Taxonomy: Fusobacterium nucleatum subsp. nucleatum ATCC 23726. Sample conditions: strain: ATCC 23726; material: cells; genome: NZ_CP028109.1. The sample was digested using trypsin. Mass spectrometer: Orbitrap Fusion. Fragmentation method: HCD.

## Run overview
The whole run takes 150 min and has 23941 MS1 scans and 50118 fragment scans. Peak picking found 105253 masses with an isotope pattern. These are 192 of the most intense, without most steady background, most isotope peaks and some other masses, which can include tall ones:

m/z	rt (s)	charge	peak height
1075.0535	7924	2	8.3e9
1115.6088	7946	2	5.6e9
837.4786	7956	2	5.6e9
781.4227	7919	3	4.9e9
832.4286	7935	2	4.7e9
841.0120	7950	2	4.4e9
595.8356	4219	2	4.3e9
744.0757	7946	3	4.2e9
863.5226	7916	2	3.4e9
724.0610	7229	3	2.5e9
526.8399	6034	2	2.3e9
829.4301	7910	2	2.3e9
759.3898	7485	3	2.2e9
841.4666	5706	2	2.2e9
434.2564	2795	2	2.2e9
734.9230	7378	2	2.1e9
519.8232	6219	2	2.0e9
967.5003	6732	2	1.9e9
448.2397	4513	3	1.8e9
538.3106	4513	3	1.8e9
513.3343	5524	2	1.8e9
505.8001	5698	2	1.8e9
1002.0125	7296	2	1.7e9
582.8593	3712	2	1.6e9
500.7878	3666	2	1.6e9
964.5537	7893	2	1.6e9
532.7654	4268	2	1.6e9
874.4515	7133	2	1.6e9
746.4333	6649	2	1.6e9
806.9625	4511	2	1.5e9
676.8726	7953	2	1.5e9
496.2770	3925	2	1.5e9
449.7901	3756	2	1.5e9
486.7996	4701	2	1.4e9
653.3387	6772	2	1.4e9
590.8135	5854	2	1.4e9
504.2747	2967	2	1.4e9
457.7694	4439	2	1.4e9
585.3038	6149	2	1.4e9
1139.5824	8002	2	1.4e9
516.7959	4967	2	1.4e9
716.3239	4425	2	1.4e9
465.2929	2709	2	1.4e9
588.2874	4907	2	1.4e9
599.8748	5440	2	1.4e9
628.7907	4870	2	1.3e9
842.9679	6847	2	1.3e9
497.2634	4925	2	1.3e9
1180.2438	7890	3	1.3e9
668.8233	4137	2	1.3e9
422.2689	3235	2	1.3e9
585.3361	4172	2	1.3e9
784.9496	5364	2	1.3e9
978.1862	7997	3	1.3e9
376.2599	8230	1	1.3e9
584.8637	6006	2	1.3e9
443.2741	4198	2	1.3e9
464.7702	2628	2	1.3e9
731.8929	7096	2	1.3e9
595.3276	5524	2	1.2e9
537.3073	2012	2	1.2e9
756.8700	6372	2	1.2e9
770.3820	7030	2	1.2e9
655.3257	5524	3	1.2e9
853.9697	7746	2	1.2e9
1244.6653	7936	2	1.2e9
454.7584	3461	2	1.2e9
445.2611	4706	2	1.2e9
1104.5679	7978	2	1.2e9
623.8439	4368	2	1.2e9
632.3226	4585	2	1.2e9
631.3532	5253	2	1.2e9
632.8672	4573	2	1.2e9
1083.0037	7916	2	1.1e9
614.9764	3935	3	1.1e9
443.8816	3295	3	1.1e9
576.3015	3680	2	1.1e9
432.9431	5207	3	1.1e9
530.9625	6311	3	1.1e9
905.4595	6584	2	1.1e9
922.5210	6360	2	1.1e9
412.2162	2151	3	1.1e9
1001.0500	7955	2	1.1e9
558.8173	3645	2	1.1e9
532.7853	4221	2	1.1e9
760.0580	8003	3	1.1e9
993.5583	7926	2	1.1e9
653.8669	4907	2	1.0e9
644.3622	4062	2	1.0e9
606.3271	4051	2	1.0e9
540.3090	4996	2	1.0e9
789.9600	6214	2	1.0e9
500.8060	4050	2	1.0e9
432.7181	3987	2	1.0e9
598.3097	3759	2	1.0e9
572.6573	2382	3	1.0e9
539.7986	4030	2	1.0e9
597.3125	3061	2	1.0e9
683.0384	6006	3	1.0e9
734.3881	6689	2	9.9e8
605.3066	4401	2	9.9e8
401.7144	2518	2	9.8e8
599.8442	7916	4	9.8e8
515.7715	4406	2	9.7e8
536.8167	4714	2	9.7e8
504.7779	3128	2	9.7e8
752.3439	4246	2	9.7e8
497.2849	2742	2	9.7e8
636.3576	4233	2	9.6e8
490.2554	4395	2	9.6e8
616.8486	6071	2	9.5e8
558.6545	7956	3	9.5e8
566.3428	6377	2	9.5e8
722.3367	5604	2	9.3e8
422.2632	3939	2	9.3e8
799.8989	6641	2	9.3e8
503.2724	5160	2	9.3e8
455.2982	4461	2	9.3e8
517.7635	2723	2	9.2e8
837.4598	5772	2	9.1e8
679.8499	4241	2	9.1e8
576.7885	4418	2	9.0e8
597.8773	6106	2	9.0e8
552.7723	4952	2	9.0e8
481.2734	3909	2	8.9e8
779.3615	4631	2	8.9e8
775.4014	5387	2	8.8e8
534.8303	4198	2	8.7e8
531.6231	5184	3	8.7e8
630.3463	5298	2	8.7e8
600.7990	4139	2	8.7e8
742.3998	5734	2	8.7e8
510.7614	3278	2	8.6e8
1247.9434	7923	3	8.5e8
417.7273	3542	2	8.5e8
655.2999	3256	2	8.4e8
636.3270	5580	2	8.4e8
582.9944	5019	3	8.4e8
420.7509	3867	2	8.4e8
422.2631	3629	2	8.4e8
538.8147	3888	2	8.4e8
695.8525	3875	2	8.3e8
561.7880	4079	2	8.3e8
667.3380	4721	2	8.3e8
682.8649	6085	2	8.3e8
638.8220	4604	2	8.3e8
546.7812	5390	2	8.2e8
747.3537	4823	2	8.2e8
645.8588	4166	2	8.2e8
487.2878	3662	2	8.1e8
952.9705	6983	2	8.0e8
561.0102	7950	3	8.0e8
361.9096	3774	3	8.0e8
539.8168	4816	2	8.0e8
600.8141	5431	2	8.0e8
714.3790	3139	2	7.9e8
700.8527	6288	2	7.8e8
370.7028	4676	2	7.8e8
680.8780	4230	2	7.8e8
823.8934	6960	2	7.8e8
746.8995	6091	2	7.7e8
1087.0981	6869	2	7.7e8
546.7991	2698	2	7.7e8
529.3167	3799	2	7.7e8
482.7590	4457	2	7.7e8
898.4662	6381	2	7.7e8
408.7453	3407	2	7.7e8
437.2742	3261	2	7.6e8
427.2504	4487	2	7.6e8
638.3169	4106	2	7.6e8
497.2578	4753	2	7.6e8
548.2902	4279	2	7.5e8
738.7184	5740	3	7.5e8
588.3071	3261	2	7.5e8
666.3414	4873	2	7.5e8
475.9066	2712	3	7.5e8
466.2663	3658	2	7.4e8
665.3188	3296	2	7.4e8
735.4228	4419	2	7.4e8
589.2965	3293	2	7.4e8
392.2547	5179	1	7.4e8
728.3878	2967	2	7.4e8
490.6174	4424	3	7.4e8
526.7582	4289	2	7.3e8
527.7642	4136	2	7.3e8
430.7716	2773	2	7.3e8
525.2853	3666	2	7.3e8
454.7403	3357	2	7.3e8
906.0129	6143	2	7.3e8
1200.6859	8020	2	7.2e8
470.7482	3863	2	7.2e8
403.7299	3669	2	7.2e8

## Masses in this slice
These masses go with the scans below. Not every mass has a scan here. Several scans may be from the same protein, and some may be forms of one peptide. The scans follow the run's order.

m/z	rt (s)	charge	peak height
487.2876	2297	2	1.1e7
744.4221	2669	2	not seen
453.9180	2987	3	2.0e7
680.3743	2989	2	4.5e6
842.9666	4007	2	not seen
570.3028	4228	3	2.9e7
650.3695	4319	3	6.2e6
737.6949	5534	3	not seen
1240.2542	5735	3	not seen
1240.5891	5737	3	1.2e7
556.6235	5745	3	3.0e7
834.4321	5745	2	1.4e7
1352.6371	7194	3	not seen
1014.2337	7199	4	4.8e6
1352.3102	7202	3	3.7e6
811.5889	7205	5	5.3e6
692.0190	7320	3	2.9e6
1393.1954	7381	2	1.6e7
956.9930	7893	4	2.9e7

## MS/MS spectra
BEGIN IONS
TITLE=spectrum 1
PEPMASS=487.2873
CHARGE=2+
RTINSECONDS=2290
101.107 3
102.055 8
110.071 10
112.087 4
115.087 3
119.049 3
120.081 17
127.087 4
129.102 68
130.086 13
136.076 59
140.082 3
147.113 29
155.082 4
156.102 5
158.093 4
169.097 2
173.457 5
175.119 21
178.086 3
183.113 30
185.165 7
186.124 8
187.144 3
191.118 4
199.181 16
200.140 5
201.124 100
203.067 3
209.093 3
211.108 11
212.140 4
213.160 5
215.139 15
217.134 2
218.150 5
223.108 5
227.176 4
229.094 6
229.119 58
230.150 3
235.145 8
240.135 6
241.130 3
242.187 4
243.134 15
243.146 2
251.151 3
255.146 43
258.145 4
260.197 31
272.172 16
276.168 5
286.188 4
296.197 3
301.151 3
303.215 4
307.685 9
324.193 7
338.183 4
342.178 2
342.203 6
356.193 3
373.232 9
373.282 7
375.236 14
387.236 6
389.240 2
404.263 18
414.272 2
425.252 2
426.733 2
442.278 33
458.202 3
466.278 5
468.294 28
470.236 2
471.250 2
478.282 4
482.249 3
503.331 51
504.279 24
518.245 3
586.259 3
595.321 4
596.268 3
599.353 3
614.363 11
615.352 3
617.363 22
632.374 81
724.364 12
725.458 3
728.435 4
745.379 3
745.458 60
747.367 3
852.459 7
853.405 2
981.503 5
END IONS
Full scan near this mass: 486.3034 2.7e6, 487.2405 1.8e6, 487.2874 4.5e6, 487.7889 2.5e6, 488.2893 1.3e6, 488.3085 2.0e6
Labelled peaks: [(101.11, "K immonium"), (102.06, "a1"), (112.09, "R-NH3 immonium"), (129.10, "y1-H2O"), (130.09, "y1-NH3"), (147.11, "y1"), (185.17, "internal VI-CO"), (201.12, "a2"), (211.11, "b2-H2O"), (213.16, "internal VI"), (215.14, "internal IE-CO"), (229.12, "b2"), (243.13, "internal IE"), (286.19, "y2-NH3"), (303.22, "y2"), (307.69, "y5-H2O++"), (324.19, "b3-H2O"), (342.20, "b3"), (373.23, "y6++"), (387.24, "y3-NH3"), (404.26, "y3"), (471.25, "b4"), (478.28, "prec-H2O++"), (503.33, "y4"), (614.36, "y5-H2O"), (615.35, "y5-NH3"), (632.37, "y5"), (728.44, "y6-NH3"), (745.46, "y6")]
Possible identities:
* EVIEVTRK (0.99)
Protein: UDP-glucose 4-epimerase (galE, D5RCY1)

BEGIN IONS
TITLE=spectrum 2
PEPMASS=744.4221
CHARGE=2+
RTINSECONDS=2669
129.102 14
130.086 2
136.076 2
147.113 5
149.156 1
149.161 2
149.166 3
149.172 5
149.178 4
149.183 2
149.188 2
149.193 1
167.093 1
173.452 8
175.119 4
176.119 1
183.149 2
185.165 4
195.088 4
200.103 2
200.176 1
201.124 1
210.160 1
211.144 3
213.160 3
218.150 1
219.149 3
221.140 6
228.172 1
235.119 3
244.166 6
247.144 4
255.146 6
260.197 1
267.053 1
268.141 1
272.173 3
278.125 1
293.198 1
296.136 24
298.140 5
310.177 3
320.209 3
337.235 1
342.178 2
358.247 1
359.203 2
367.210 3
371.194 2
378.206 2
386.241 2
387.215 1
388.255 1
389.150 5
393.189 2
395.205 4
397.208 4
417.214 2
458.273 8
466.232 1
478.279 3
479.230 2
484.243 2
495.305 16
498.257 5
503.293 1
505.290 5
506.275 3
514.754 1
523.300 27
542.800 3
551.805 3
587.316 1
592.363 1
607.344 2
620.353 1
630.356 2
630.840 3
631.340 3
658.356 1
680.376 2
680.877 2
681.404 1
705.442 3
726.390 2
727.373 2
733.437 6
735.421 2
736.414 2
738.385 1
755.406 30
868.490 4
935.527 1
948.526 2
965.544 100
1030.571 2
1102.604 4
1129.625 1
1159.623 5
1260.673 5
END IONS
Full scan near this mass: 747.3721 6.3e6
Labelled peaks: [(167.09, "internal GH-CO"), (175.12, "y1"), (195.09, "internal GH"), (200.18, "a2"), (201.12, "internal VT"), (210.16, "b2-H2O"), (211.14, "b2-NH3"), (228.17, "b2"), (235.12, "internal HP"), (255.15, "y2-NH3"), (272.17, "y2"), (278.13, "internal TGH-H2O"), (296.14, "internal TGH"), (298.14, "internal PAE"), (342.18, "y3-NH3"), (358.25, "a4"), (359.20, "y3"), (378.21, "y7++"), (386.24, "b4"), (393.19, "internal TGHP"), (395.21, "internal VTGH"), (397.21, "internal PAEV"), (458.27, "y4"), (484.24, "internal PAEVS"), (495.31, "a5"), (505.29, "b5-H2O"), (506.28, "b5-NH3"), (523.30, "b5"), (542.80, "y10-H2O++"), (551.81, "y10++"), (587.32, "y5"), (607.34, "internal PIPAEV"), (620.35, "b6"), (630.84, "y12++"), (631.34, "y12++ isotope"), (658.36, "y6"), (680.38, "y13++"), (680.88, "y13++ isotope"), (705.44, "a7"), (733.44, "b7"), (735.42, "prec-H2O++"), (738.39, "y7-NH3"), (755.41, "y7"), (868.49, "y8"), (948.53, "y9-NH3"), (965.54, "y9"), (1030.57, "b10"), (1102.60, "y10"), (1159.62, "y11"), (1260.67, "y12")]
Possible identities:
* KVTGHPIPAEVSPR (0.99)
Protein: UDP-glucose 4-epimerase (galE, D5RCY1)

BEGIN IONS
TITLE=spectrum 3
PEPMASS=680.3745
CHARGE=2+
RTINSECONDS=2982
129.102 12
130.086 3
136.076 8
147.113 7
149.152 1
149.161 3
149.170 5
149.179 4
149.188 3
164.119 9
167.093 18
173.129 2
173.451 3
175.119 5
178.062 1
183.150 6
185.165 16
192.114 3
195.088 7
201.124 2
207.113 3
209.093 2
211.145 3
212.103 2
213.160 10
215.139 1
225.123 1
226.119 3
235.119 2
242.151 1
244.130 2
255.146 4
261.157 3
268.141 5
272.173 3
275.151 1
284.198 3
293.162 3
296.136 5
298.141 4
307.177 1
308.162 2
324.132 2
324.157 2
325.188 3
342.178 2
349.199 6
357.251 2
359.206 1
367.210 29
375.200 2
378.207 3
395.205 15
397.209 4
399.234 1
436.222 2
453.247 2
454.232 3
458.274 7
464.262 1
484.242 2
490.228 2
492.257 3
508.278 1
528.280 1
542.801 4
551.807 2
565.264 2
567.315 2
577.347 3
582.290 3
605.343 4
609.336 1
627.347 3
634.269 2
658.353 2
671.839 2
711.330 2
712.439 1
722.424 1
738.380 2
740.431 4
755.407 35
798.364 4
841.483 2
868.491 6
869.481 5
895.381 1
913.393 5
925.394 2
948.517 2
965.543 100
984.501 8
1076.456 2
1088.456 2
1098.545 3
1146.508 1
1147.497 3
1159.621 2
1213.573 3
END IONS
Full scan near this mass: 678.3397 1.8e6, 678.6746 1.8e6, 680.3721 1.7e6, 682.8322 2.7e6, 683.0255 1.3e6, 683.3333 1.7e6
Compared with scan 2, the neutral mass is about 128.10 Da lighter. Recurring here: that scan's y4, y6, y7, y7++, y8, y9, y10++ and y11. Moved by the same mass: scan 2's b5 to 395.21 (b4 here), b6 to 492.26 (b5 here), b7 to 605.34 (b6 here).
Labelled peaks: [(167.09, "internal GH-CO"), (173.13, "a2"), (175.12, "y1"), (183.15, "internal PI-CO"), (195.09, "internal GH"), (201.12, "b2"), (211.15, "internal PI"), (235.12, "internal HP"), (255.15, "y2-NH3"), (272.17, "y2"), (296.14, "internal TGH"), (298.14, "internal PAE"), (342.18, "y3-NH3"), (359.21, "y3"), (367.21, "a4"), (378.21, "y7++"), (395.21, "b4"), (397.21, "internal PAEV"), (458.27, "y4"), (464.26, "a5"), (484.24, "internal PAEVS"), (492.26, "b5"), (508.28, "internal PIPAE"), (542.80, "y10-H2O++"), (551.81, "y10++"), (577.35, "a6"), (605.34, "b6"), (658.35, "y6"), (738.38, "y7-NH3"), (755.41, "y7"), (868.49, "y8"), (948.52, "y9-NH3"), (965.54, "y9"), (1159.62, "y11")]
Possible identities:
* VTGHPIPAEVSPR (0.99)
Protein: UDP-glucose 4-epimerase (galE, D5RCY1)
Probably mixed in: ELREVLEDNNK [z=2] - y1 147.11, y2 261.16, y3 375.20, b3 399.23, y4 490.23, b4 528.28, b5 627.35, b6 740.43, b7 869.48, b8 984.50, b9 1098.55

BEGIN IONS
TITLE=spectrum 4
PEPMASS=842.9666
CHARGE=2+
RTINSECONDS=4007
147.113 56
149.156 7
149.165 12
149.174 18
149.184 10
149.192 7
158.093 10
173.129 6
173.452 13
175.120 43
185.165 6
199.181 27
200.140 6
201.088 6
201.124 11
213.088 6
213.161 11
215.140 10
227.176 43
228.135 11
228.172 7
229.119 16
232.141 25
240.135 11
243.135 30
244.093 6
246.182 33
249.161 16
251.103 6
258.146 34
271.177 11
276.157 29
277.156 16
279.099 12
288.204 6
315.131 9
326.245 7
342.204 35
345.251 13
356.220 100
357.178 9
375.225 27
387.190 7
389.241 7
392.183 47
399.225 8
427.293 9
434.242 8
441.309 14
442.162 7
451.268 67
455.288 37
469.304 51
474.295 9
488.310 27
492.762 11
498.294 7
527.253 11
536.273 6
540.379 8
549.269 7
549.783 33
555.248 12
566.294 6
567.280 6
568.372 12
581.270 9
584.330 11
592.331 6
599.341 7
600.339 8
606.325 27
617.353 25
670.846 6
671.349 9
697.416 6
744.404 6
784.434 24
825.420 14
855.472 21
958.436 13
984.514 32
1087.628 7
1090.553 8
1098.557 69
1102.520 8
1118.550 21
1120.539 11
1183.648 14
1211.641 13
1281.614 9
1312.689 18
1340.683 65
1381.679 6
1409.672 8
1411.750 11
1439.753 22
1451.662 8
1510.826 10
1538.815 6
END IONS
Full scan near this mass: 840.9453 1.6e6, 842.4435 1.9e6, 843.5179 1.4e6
Labelled peaks: [(147.11, "y1"), (200.14, "a2"), (228.14, "b2"), (228.17, "y2-H2O"), (246.18, "y2"), (315.13, "internal AEN"), (342.20, "internal IEV"), (345.25, "y3"), (357.18, "internal ENI"), (474.30, "y4"), (492.76, "b9++"), (549.78, "b10++"), (606.33, "b11++"), (670.85, "b12++"), (671.35, "b6"), (784.43, "b7"), (855.47, "b8"), (984.51, "b9"), (1098.56, "b10"), (1183.65, "a11"), (1211.64, "b11"), (1312.69, "a12"), (1340.68, "b12"), (1411.75, "a13"), (1439.75, "b13"), (1510.83, "a14"), (1538.82, "b14")]
Possible identities:
* INRETGLAENIEVVK (0.99)
Protein: Permease, YjgP/YjgQ family (HMPREF0397_0165, D5RAD0)

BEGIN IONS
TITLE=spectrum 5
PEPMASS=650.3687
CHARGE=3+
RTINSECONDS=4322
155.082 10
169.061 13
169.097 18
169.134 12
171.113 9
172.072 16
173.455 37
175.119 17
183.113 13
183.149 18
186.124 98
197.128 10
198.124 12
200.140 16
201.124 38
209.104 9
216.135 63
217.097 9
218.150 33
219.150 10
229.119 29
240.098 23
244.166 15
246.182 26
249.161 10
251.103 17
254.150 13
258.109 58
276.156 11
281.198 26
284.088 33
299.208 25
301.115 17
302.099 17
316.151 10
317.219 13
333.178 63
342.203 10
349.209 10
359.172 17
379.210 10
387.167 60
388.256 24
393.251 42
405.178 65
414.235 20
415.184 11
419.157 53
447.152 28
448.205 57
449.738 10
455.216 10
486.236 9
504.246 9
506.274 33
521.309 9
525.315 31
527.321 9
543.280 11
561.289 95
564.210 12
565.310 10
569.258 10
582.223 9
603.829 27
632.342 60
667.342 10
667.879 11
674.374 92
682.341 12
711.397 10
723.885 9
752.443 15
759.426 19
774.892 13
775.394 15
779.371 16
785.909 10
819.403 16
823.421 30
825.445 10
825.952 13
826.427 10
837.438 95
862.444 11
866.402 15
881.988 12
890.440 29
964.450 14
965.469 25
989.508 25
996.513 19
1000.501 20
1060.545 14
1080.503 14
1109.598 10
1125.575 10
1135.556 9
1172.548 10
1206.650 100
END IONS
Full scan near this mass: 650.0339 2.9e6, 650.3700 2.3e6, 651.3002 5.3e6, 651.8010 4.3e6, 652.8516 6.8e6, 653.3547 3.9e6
Labelled peaks: none made
Possible identities: not identified
A peptide near this m/z would explain some peaks: GKIDLSKPLEDNIHAVAK [z=3] - b2 186.12, y2 218.15, b3 299.21, y3 317.22, y4 388.26, b4 414.24, y5 525.32, b5 527.32, y7 752.44, y9 996.51, y10 1109.60, y11 1206.65

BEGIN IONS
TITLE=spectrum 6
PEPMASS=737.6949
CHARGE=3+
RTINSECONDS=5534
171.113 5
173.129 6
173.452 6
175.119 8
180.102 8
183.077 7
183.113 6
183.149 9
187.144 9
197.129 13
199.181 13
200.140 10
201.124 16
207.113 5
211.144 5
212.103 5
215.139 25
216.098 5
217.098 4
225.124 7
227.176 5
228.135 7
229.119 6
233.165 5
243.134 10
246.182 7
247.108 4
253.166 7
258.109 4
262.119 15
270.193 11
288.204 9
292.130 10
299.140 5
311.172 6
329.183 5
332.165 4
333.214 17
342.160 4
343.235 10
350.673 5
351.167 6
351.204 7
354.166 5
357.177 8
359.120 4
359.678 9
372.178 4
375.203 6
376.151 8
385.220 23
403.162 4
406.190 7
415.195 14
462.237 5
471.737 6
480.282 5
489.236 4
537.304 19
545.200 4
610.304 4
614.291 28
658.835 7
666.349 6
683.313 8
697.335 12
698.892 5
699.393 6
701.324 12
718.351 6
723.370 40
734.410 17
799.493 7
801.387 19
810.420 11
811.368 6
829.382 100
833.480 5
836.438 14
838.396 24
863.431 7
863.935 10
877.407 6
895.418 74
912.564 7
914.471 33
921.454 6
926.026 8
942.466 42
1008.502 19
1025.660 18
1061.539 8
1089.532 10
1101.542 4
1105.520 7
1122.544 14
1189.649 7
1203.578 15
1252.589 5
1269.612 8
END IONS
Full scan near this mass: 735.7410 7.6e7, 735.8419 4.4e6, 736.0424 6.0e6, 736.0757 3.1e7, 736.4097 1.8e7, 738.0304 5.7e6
Labelled peaks: [(171.11, "internal LG"), (200.14, "internal NL-CO"), (216.10, "internal SQ"), (228.14, "internal NL"), (246.18, "y2"), (253.17, "b2-NH3"), (262.12, "internal FN"), (270.19, "b2"), (292.13, "internal GFS"), (311.17, "internal SQI-H2O"), (329.18, "internal SQI"), (333.21, "y3"), (342.16, "b7-H2O++"), (351.17, "b7++"), (359.12, "internal GN[+0.9840]GE"), (375.20, "internal IFN"), (385.22, "b3"), (406.19, "b8-H2O++"), (415.20, "b8++"), (471.74, "b9++"), (480.28, "y4"), (537.30, "y5"), (614.29, "b6"), (658.84, "b12++"), (666.35, "y6"), (683.31, "b7-H2O"), (701.32, "b7"), (723.37, "y7"), (801.39, "a8"), (811.37, "b8-H2O"), (829.38, "b8"), (838.40, "y8"), (877.41, "y9-H2O"), (895.42, "y9"), (914.47, "a9"), (942.47, "b9"), (1008.50, "y10"), (1061.54, "a10"), (1089.53, "b10"), (1105.52, "y11-NH3"), (1122.54, "y11"), (1203.58, "b11"), (1252.59, "y12-NH3"), (1269.61, "y12")]
Possible identities:
* LRDGGDSQIFNLGN[+0.9840]GEGFSVK (0.99)
Protein: UDP-glucose 4-epimerase (galE, D5RCY1) (or a close relative)

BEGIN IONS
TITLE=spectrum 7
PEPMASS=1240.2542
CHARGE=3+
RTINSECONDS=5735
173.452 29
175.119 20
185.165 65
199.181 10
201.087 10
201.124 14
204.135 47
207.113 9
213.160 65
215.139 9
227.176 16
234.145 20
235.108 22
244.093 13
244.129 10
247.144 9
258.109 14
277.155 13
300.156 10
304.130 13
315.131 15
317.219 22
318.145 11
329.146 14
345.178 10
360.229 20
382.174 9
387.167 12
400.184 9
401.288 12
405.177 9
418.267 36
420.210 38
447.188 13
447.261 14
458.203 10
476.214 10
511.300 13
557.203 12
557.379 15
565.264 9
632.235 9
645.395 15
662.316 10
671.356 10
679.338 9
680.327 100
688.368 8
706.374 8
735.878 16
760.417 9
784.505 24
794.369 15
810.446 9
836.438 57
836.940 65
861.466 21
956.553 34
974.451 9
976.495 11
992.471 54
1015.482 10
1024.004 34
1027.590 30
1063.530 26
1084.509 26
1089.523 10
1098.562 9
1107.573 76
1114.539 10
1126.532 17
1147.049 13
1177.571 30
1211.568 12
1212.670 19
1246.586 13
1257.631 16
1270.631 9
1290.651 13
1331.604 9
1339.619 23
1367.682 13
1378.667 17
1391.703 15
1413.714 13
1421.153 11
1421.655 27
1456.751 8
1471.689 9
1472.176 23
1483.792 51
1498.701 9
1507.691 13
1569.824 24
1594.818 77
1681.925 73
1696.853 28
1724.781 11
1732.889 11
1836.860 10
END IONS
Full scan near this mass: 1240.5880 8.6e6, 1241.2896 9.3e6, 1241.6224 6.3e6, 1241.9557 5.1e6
Labelled peaks: [(185.17, "a2"), (213.16, "b2"), (234.15, "y2"), (244.13, "internal TAA"), (258.11, "internal GEA"), (315.13, "internal AEN"), (318.15, "internal PYG"), (345.18, "y3-H2O"), (360.23, "b3"), (420.21, "y4"), (447.19, "internal PYGE"), (447.26, "b4"), (476.21, "internal TNPY"), (565.26, "y5-H2O"), (662.32, "y6-H2O"), (680.33, "y6"), (688.37, "b7-H2O"), (706.37, "b7"), (794.37, "y7"), (974.45, "y9-H2O"), (992.47, "y9"), (1015.48, "y18-NH3++"), (1024.00, "y18++"), (1089.52, "y19++"), (1246.59, "y22++"), (1339.62, "y24++"), (1378.67, "y12"), (1421.15, "y25++"), (1421.66, "y25++ isotope"), (1836.86, "y16")]
Possible identities:
* IVFSSTAATYGEAENMPILETDRTEPTNPYGESK (0.99)
Protein: UDP-glucose 4-epimerase (galE, D5RCY1)

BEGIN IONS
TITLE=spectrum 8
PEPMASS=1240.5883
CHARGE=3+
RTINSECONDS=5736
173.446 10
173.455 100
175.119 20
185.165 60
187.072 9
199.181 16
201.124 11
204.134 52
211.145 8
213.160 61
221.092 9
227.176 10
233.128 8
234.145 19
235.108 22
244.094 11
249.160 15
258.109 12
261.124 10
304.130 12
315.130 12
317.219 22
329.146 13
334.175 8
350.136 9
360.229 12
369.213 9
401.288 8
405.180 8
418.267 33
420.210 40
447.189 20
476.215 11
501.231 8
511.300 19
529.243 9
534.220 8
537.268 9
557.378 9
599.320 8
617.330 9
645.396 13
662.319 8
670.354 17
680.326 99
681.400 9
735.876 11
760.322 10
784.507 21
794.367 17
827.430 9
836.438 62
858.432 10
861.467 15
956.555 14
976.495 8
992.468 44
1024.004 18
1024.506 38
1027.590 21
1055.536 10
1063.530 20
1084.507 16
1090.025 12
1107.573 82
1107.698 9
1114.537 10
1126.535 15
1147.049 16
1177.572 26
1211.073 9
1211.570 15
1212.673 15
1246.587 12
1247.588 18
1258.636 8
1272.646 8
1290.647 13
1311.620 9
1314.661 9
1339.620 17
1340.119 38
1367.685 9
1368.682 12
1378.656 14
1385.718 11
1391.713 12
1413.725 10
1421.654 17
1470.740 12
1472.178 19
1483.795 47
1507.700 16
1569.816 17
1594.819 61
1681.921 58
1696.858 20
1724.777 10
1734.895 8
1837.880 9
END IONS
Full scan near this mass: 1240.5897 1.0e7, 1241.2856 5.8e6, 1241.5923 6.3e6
Labelled peaks: none made
Possible identities: unidentified

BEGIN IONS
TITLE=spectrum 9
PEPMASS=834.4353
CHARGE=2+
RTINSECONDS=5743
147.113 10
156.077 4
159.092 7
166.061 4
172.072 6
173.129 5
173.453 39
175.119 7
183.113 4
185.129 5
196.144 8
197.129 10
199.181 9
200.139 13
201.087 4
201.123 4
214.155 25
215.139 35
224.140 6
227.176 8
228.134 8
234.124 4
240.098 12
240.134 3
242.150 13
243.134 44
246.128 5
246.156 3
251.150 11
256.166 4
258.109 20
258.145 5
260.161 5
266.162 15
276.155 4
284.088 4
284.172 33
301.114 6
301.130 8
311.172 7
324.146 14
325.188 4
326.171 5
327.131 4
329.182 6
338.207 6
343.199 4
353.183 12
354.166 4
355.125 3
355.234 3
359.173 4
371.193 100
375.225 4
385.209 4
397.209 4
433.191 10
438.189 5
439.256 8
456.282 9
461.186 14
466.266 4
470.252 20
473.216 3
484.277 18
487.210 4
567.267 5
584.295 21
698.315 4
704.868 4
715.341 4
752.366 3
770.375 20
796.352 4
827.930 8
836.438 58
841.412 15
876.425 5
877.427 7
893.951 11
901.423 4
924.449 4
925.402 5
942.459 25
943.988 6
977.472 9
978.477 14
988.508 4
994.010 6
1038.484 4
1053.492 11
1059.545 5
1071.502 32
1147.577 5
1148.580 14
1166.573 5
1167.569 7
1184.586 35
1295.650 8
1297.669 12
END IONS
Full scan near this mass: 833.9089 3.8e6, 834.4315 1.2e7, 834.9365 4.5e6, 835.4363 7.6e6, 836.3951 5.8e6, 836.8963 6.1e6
Labelled peaks: [(147.11, "y1"), (159.09, "W immonium"), (199.18, "internal II-CO"), (214.16, "internal QI-CO"), (215.14, "a2"), (227.18, "internal II"), (240.10, "internal EQ-H2O"), (242.15, "internal QI"), (243.13, "b2"), (258.11, "internal EQ"), (266.16, "y2-H2O"), (284.17, "y2"), (301.13, "internal WN"), (324.15, "internal WH"), (343.20, "a3"), (353.18, "b3-H2O"), (354.17, "b3-NH3"), (355.23, "internal QII"), (359.17, "internal TAW"), (371.19, "b3"), (438.19, "internal NWH"), (456.28, "a4"), (466.27, "b4-H2O"), (470.25, "y3"), (473.22, "internal TAWN"), (484.28, "b4"), (487.21, "internal WNW"), (567.27, "y4-NH3"), (584.30, "y4"), (752.37, "b12-H2O++"), (770.38, "y5"), (841.41, "y6"), (924.45, "y7-H2O"), (942.46, "y7"), (1053.49, "y8-H2O"), (1071.50, "y8"), (1166.57, "y9-H2O"), (1167.57, "y9-NH3"), (1184.59, "y9"), (1297.67, "y10")]
Possible identities:
* LEQIIETAWNWHK (0.99)
Protein: UDP-glucose 4-epimerase (galE, D5RCY1)
Probably mixed in: GNEAFGITGAMIEEAR [z=2] - b2 172.07, y1 175.12, y2 246.16, b3 301.11, y8 876.43, y9 977.47, y11 1147.58

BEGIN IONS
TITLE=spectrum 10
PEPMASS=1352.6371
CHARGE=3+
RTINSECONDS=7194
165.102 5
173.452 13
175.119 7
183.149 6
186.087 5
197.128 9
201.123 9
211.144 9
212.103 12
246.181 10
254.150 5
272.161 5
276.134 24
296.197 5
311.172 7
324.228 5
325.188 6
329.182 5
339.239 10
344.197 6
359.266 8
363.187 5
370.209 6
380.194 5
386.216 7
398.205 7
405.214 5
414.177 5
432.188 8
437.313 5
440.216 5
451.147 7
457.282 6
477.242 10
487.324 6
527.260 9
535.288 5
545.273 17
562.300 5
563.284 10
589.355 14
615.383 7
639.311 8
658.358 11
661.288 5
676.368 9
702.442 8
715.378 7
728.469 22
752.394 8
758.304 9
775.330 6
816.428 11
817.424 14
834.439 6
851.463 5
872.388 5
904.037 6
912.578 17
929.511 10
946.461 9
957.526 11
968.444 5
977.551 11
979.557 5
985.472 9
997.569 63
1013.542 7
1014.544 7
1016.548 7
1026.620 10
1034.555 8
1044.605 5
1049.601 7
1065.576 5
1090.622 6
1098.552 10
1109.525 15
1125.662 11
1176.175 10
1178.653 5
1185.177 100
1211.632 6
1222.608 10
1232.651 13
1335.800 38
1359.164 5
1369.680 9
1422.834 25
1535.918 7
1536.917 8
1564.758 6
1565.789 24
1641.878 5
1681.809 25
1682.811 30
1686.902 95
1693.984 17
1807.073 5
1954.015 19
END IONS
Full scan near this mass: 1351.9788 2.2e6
Labelled peaks: [(175.12, "y1"), (201.12, "b2"), (296.20, "b3-H2O"), (563.28, "y10-H2O++"), (957.53, "y8"), (1359.16, "y23++")]
Possible identities:
* ISIYGDDYPTPDGTC[+57.0215]IRDYIHVMDLADAHYLALNR via the M+2 peak (0.55)
* anything else (0.45)
Protein: UDP-glucose 4-epimerase (galE, D5RCY1), if the peptide is right

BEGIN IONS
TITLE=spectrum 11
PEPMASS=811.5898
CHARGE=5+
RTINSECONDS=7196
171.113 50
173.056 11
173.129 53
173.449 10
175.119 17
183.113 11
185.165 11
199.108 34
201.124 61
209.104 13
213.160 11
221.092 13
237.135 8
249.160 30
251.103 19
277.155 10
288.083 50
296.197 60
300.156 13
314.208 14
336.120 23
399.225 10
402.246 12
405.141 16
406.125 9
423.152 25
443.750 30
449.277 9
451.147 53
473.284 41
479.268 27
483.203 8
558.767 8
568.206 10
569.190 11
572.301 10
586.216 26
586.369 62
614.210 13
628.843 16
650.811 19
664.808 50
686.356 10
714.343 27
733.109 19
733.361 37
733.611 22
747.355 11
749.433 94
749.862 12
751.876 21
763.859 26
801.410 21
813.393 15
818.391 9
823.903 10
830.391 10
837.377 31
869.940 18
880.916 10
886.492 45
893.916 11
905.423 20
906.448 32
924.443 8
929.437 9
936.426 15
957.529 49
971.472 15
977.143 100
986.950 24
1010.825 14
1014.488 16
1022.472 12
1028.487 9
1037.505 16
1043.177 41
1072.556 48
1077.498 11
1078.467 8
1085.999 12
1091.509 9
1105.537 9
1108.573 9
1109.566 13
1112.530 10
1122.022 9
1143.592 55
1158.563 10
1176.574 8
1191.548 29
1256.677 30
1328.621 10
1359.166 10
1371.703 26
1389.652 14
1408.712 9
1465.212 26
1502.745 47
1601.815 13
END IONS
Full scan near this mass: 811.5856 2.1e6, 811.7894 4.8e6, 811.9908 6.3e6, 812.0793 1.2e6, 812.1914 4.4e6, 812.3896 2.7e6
Labelled peaks: [(171.11, "internal PT-CO"), (173.06, "internal GD"), (173.13, "a2"), (175.12, "y1"), (183.11, "b2-H2O"), (199.11, "internal PT"), (201.12, "b2"), (209.10, "internal AH"), (221.09, "internal YG"), (237.14, "internal HV"), (249.16, "internal IY-CO"), (277.16, "internal IY"), (288.08, "internal GDD"), (296.20, "b3-H2O"), (300.16, "internal DLA"), (314.21, "b3"), (336.12, "internal YGD"), (402.25, "y3"), (443.75, "y7++"), (451.15, "internal YGDD"), (473.28, "y4"), (479.27, "y8++"), (483.20, "internal HVMD"), (572.30, "y10++"), (586.37, "y5"), (628.84, "y11++"), (686.36, "y12++"), (749.43, "y6"), (751.88, "y13++"), (801.41, "y14++"), (869.94, "y15++"), (886.49, "y7"), (906.45, "y23+++"), (957.53, "y8"), (977.14, "y25+++"), (1010.83, "y26+++"), (1043.18, "y27+++"), (1072.56, "y9"), (1143.59, "y10"), (1256.68, "y11"), (1359.17, "y23++"), (1371.70, "y12"), (1465.21, "y25++"), (1502.75, "y13"), (1601.82, "y14")]
Possible identities:
* ISIYGDDYPTPDGTC[+57.0215]IRDYIHVMDLADAHYLALNR (0.99)
Protein: UDP-glucose 4-epimerase (galE, D5RCY1)

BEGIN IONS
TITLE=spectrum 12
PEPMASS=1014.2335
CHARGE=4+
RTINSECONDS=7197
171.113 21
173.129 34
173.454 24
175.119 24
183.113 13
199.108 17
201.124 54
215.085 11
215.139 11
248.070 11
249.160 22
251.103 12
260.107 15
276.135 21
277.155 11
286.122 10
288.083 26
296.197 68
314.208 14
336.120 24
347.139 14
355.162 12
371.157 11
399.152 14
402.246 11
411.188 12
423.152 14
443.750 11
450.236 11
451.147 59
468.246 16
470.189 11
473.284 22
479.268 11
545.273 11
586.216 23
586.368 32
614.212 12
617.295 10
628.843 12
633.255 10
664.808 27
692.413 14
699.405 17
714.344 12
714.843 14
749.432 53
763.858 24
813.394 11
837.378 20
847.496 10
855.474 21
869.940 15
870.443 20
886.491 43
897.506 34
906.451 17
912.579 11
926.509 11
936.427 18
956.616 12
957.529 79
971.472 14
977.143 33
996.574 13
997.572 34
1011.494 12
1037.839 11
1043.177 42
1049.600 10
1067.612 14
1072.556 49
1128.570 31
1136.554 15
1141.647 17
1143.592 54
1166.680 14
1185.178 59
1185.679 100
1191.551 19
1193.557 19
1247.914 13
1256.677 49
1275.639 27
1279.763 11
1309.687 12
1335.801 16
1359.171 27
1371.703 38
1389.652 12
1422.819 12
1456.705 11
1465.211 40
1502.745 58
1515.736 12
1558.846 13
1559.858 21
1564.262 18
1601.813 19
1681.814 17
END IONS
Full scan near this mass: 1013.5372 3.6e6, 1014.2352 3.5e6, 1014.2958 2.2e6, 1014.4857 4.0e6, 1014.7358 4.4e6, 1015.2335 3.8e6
The same neutral mass as scan 11, at another charge and at about the same time. Shared peaks include that scan's y13, y14, y15++, y23++, y23+++, y25++, y25+++ and y27+++.
Labelled peaks: [(171.11, "internal PT-CO"), (173.13, "a2"), (175.12, "y1"), (183.11, "b2-H2O"), (199.11, "internal PT"), (201.12, "b2"), (249.16, "internal IY-CO"), (277.16, "internal IY"), (288.08, "internal GDD"), (296.20, "b3-H2O"), (314.21, "b3"), (336.12, "internal YGD"), (371.16, "internal TPDG"), (402.25, "y3"), (411.19, "internal PTPD"), (443.75, "y7++"), (451.15, "internal YGDD"), (473.28, "y4"), (479.27, "y8++"), (586.37, "y5"), (628.84, "y11++"), (749.43, "y6"), (869.94, "y15++"), (870.44, "y15++ isotope"), (886.49, "y7"), (906.45, "y23+++"), (957.53, "y8"), (977.14, "y25+++"), (1043.18, "y27+++"), (1072.56, "y9"), (1143.59, "y10"), (1256.68, "y11"), (1359.17, "y23++"), (1371.70, "y12"), (1456.71, "y25-NH3++"), (1465.21, "y25++"), (1502.75, "y13"), (1515.74, "y26++"), (1564.26, "y27++"), (1601.81, "y14")]
Possible identities:
* ISIYGDDYPTPDGTC[+57.0215]IRDYIHVMDLADAHYLALNR (0.99)
Protein: UDP-glucose 4-epimerase (galE, D5RCY1)

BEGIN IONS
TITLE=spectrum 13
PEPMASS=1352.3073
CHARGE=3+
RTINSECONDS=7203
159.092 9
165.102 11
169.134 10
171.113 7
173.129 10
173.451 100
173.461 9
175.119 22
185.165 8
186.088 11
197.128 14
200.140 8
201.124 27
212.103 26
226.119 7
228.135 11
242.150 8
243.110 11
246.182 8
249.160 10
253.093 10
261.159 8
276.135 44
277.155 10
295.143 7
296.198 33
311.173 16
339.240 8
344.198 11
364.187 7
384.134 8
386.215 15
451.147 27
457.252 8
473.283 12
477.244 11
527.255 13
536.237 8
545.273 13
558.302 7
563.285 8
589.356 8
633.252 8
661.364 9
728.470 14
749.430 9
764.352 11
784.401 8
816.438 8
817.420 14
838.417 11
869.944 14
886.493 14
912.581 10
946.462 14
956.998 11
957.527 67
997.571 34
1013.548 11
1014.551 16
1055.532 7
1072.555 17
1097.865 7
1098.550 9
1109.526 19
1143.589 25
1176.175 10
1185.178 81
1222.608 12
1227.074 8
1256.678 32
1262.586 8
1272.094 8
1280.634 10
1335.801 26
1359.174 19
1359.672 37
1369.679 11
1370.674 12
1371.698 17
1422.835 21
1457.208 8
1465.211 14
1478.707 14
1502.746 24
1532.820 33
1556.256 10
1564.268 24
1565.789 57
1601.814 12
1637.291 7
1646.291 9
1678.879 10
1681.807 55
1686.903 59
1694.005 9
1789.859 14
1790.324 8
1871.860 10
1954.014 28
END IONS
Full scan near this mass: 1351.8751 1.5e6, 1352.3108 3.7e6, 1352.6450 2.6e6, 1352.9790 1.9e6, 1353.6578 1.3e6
Labelled peaks: [(173.13, "a2"), (175.12, "y1"), (201.12, "b2"), (296.20, "b3-H2O"), (364.19, "internal SIY"), (451.15, "internal YGDD"), (473.28, "y4"), (749.43, "y6"), (764.35, "b7"), (869.94, "y15++"), (886.49, "y7"), (957.53, "y8"), (1055.53, "y9-NH3"), (1072.56, "y9"), (1143.59, "y10"), (1227.07, "b21++"), (1256.68, "y11"), (1359.17, "y23++"), (1359.67, "y23++ isotope"), (1371.70, "y12"), (1465.21, "y25++"), (1502.75, "y13"), (1564.27, "y27++"), (1601.81, "y14"), (1637.29, "y28-NH3++")]
Possible identities:
* ISIYGDDYPTPDGTC[+57.0215]IRDYIHVMDLADAHYLALNR via the M+1 peak (0.99)
Protein: UDP-glucose 4-epimerase (galE, D5RCY1)

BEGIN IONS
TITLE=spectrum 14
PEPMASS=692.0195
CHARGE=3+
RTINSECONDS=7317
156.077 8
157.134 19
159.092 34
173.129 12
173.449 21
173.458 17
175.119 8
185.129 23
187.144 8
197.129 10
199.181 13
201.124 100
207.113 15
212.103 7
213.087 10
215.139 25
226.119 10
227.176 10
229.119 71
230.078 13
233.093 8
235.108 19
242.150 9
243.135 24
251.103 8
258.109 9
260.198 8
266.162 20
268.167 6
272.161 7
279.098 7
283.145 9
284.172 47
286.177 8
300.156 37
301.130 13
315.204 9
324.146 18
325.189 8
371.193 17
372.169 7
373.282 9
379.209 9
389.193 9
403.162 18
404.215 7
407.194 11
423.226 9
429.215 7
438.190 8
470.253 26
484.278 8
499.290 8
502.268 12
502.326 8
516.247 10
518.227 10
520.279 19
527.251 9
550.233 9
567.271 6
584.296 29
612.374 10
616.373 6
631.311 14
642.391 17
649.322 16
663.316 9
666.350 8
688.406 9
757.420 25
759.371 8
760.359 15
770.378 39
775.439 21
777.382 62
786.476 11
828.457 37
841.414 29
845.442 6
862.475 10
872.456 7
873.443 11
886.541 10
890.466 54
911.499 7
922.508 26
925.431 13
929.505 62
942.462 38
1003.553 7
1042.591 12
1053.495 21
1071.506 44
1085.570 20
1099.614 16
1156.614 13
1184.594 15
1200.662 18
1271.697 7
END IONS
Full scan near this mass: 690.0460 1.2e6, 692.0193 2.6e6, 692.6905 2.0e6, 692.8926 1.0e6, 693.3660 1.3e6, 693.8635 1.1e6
Relative to scan 9, this peptide measures about 406.18 Da heavier. Recurring here: scan 9's y2, y3, y4, y5, y6, y7, y8 and y9. Shifted by that mass: that scan's b2 to 649.32 (b5 here), b3 to 777.38 (b6 here), b4 to 890.47 (b7 here).
Labelled peaks: [(159.09, "W immonium"), (251.10, "a2"), (266.16, "y2-H2O"), (279.10, "b2"), (284.17, "y2"), (371.19, "internal LEQ"), (372.17, "internal AWN"), (389.19, "b6++"), (407.19, "b3"), (438.19, "internal NWH"), (470.25, "y3"), (484.28, "internal LEQI"), (499.29, "internal KLEQ"), (520.28, "b4"), (527.25, "y8-H2O++"), (567.27, "y4-NH3"), (584.30, "y4"), (631.31, "b5-H2O"), (649.32, "b5"), (759.37, "b6-H2O"), (760.36, "b6-NH3"), (770.38, "y5"), (777.38, "b6"), (841.41, "y6"), (862.48, "a7"), (872.46, "b7-H2O"), (873.44, "b7-NH3"), (890.47, "b7"), (925.43, "y7-NH3"), (942.46, "y7"), (1003.55, "b8"), (1053.50, "y8-H2O"), (1071.51, "y8"), (1184.59, "y9")]
Possible identities:
* YDKLEQIIETAWNWHK (0.99)
Protein: UDP-glucose 4-epimerase (galE, D5RCY1)
Probably mixed in: DLAYFSWELIK [z=2] - b2 229.12, y2 260.20, b3 300.16, y3 373.28, y4 502.33, y5 688.41, y6 775.44, y7 922.51, y8 1085.57, y9 1156.61

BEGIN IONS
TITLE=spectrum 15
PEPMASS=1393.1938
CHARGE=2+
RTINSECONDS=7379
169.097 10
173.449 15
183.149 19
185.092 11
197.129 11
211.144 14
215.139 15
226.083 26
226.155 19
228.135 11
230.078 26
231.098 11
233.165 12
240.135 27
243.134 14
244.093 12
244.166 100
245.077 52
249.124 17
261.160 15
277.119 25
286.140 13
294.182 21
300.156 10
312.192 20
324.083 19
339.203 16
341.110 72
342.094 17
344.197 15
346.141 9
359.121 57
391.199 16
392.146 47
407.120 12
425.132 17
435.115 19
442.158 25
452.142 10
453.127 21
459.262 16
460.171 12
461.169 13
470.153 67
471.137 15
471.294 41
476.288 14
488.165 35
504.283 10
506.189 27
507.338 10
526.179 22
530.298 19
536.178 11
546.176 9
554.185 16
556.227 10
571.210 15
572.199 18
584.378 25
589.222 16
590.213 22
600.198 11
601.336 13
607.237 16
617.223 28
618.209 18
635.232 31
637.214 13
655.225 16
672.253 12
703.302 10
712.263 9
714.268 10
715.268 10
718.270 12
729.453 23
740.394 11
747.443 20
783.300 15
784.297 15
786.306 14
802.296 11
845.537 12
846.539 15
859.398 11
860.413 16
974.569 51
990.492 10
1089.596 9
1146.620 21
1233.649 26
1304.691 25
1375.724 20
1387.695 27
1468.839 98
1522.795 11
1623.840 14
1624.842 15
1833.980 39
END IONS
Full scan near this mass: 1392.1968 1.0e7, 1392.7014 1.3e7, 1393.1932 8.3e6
Labelled peaks: none made
Possible identities: unassigned
A peptide near this m/z would explain some peaks: ENDEFITTPITFAASGNGGLYLGGIPK [z=2] - b2 244.09, y2 244.17, b3 359.12, y5 471.29, b4 488.17, y6 584.38, b5 635.23, y7 747.44, y10 974.57

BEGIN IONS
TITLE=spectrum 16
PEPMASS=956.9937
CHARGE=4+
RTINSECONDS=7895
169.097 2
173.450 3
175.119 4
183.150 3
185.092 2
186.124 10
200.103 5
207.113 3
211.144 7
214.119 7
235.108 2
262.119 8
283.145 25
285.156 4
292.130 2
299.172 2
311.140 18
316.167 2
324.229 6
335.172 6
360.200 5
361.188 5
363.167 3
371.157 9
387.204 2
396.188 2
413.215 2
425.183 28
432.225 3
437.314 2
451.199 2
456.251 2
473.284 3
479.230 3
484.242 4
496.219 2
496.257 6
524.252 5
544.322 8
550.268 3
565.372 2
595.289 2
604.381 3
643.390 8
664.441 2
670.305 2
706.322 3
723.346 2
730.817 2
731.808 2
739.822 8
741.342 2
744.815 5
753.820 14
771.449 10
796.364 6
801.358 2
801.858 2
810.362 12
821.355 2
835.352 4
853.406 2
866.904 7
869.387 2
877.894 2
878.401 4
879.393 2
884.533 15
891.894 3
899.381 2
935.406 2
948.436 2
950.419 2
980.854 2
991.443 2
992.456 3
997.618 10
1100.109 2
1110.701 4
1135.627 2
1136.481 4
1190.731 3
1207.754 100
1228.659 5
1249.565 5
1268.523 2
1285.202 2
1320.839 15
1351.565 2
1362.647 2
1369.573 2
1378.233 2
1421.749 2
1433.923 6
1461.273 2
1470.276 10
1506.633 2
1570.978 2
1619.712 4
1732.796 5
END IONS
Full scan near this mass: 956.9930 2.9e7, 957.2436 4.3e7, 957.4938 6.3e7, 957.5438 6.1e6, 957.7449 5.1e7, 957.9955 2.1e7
Labelled peaks: [(175.12, "y1"), (183.15, "internal IP-CO"), (185.09, "internal PS"), (186.12, "internal NV-CO"), (200.10, "internal AGA"), (207.11, "internal AY-CO"), (211.14, "internal IP"), (214.12, "internal NV"), (235.11, "internal AY"), (262.12, "internal FN"), (283.15, "a2"), (285.16, "internal NVA"), (292.13, "internal GAY"), (299.17, "internal QVA"), (311.14, "b2"), (324.23, "internal LIP"), (360.20, "y3"), (361.19, "internal FNV"), (363.17, "internal AGAY"), (371.16, "internal PSGE"), (425.18, "b3"), (432.23, "internal FNVA"), (437.31, "internal LIPL"), (473.28, "y4"), (484.24, "internal PSGEI"), (496.26, "a4"), (524.25, "b4"), (544.32, "y5"), (565.37, "internal PLILQ"), (595.29, "b5"), (604.38, "y11++"), (643.39, "y6"), (664.44, "internal PLILQV"), (706.32, "b7-NH3"), (723.35, "b7"), (771.45, "y7"), (869.39, "b8-NH3"), (884.53, "y8"), (997.62, "y9"), (1100.11, "y19++"), (1110.70, "y10"), (1135.63, "y20++"), (1190.73, "y11-NH3"), (1207.75, "y11"), (1228.66, "y22++"), (1285.20, "y23++"), (1320.84, "y12"), (1378.23, "y25++"), (1421.75, "y26++"), (1433.92, "y13"), (1461.27, "y27-H2O++"), (1470.28, "y27++"), (1570.98, "y14")]
Possible identities:
* YFNVAGAYPSGEIGEAHTC[+57.0215]ETHLIPLILQVALGQR (0.99)
Protein: UDP-glucose 4-epimerase (galE, D5RCY1)

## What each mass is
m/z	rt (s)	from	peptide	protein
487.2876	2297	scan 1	EVIEVTRK	galE
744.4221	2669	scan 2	KVTGHPIPAEVSPR	galE
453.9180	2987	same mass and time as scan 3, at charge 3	VTGHPIPAEVSPR	galE
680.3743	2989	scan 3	VTGHPIPAEVSPR	galE
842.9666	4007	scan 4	INRETGLAENIEVVK	Permease, YjgP/YjgQ family (D5RAD0)
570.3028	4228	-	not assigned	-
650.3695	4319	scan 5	not assigned	-
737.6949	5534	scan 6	LRDGGDSQIFNLGN[+0.9840]GEGFSVK	galE (or a close relative)
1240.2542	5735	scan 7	IVFSSTAATYGEAENMPILETDRTEPTNPYGESK	galE
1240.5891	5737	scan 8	not assigned	-
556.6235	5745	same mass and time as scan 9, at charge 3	LEQIIETAWNWHK	galE
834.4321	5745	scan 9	LEQIIETAWNWHK	galE
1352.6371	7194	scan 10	ISIYGDDYPTPDGTC[+57.0215]IRDYIHVMDLADAHYLALNR via the M+2 peak (uncertain)	galE, if the peptide is right
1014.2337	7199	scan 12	ISIYGDDYPTPDGTC[+57.0215]IRDYIHVMDLADAHYLALNR	galE
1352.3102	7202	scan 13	ISIYGDDYPTPDGTC[+57.0215]IRDYIHVMDLADAHYLALNR via the M+1 peak	galE
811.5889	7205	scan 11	ISIYGDDYPTPDGTC[+57.0215]IRDYIHVMDLADAHYLALNR	galE
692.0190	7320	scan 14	YDKLEQIIETAWNWHK	galE
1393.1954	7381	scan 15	not assigned	-
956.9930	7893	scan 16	YFNVAGAYPSGEIGEAHTC[+57.0215]ETHLIPLILQVALGQR	galE

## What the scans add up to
- Scans 1, 2, 3, 6, 7, 9, 11, 12, 13, 14 and 16: 9 peptides of UDP-glucose 4-epimerase (galE, D5RCY1). These scans cover residues 112-145, 168-202, 205-281 and 306-321 of its 329 residues. 1 of the peptides could also come from a close relative. Scan 10 may belong here too.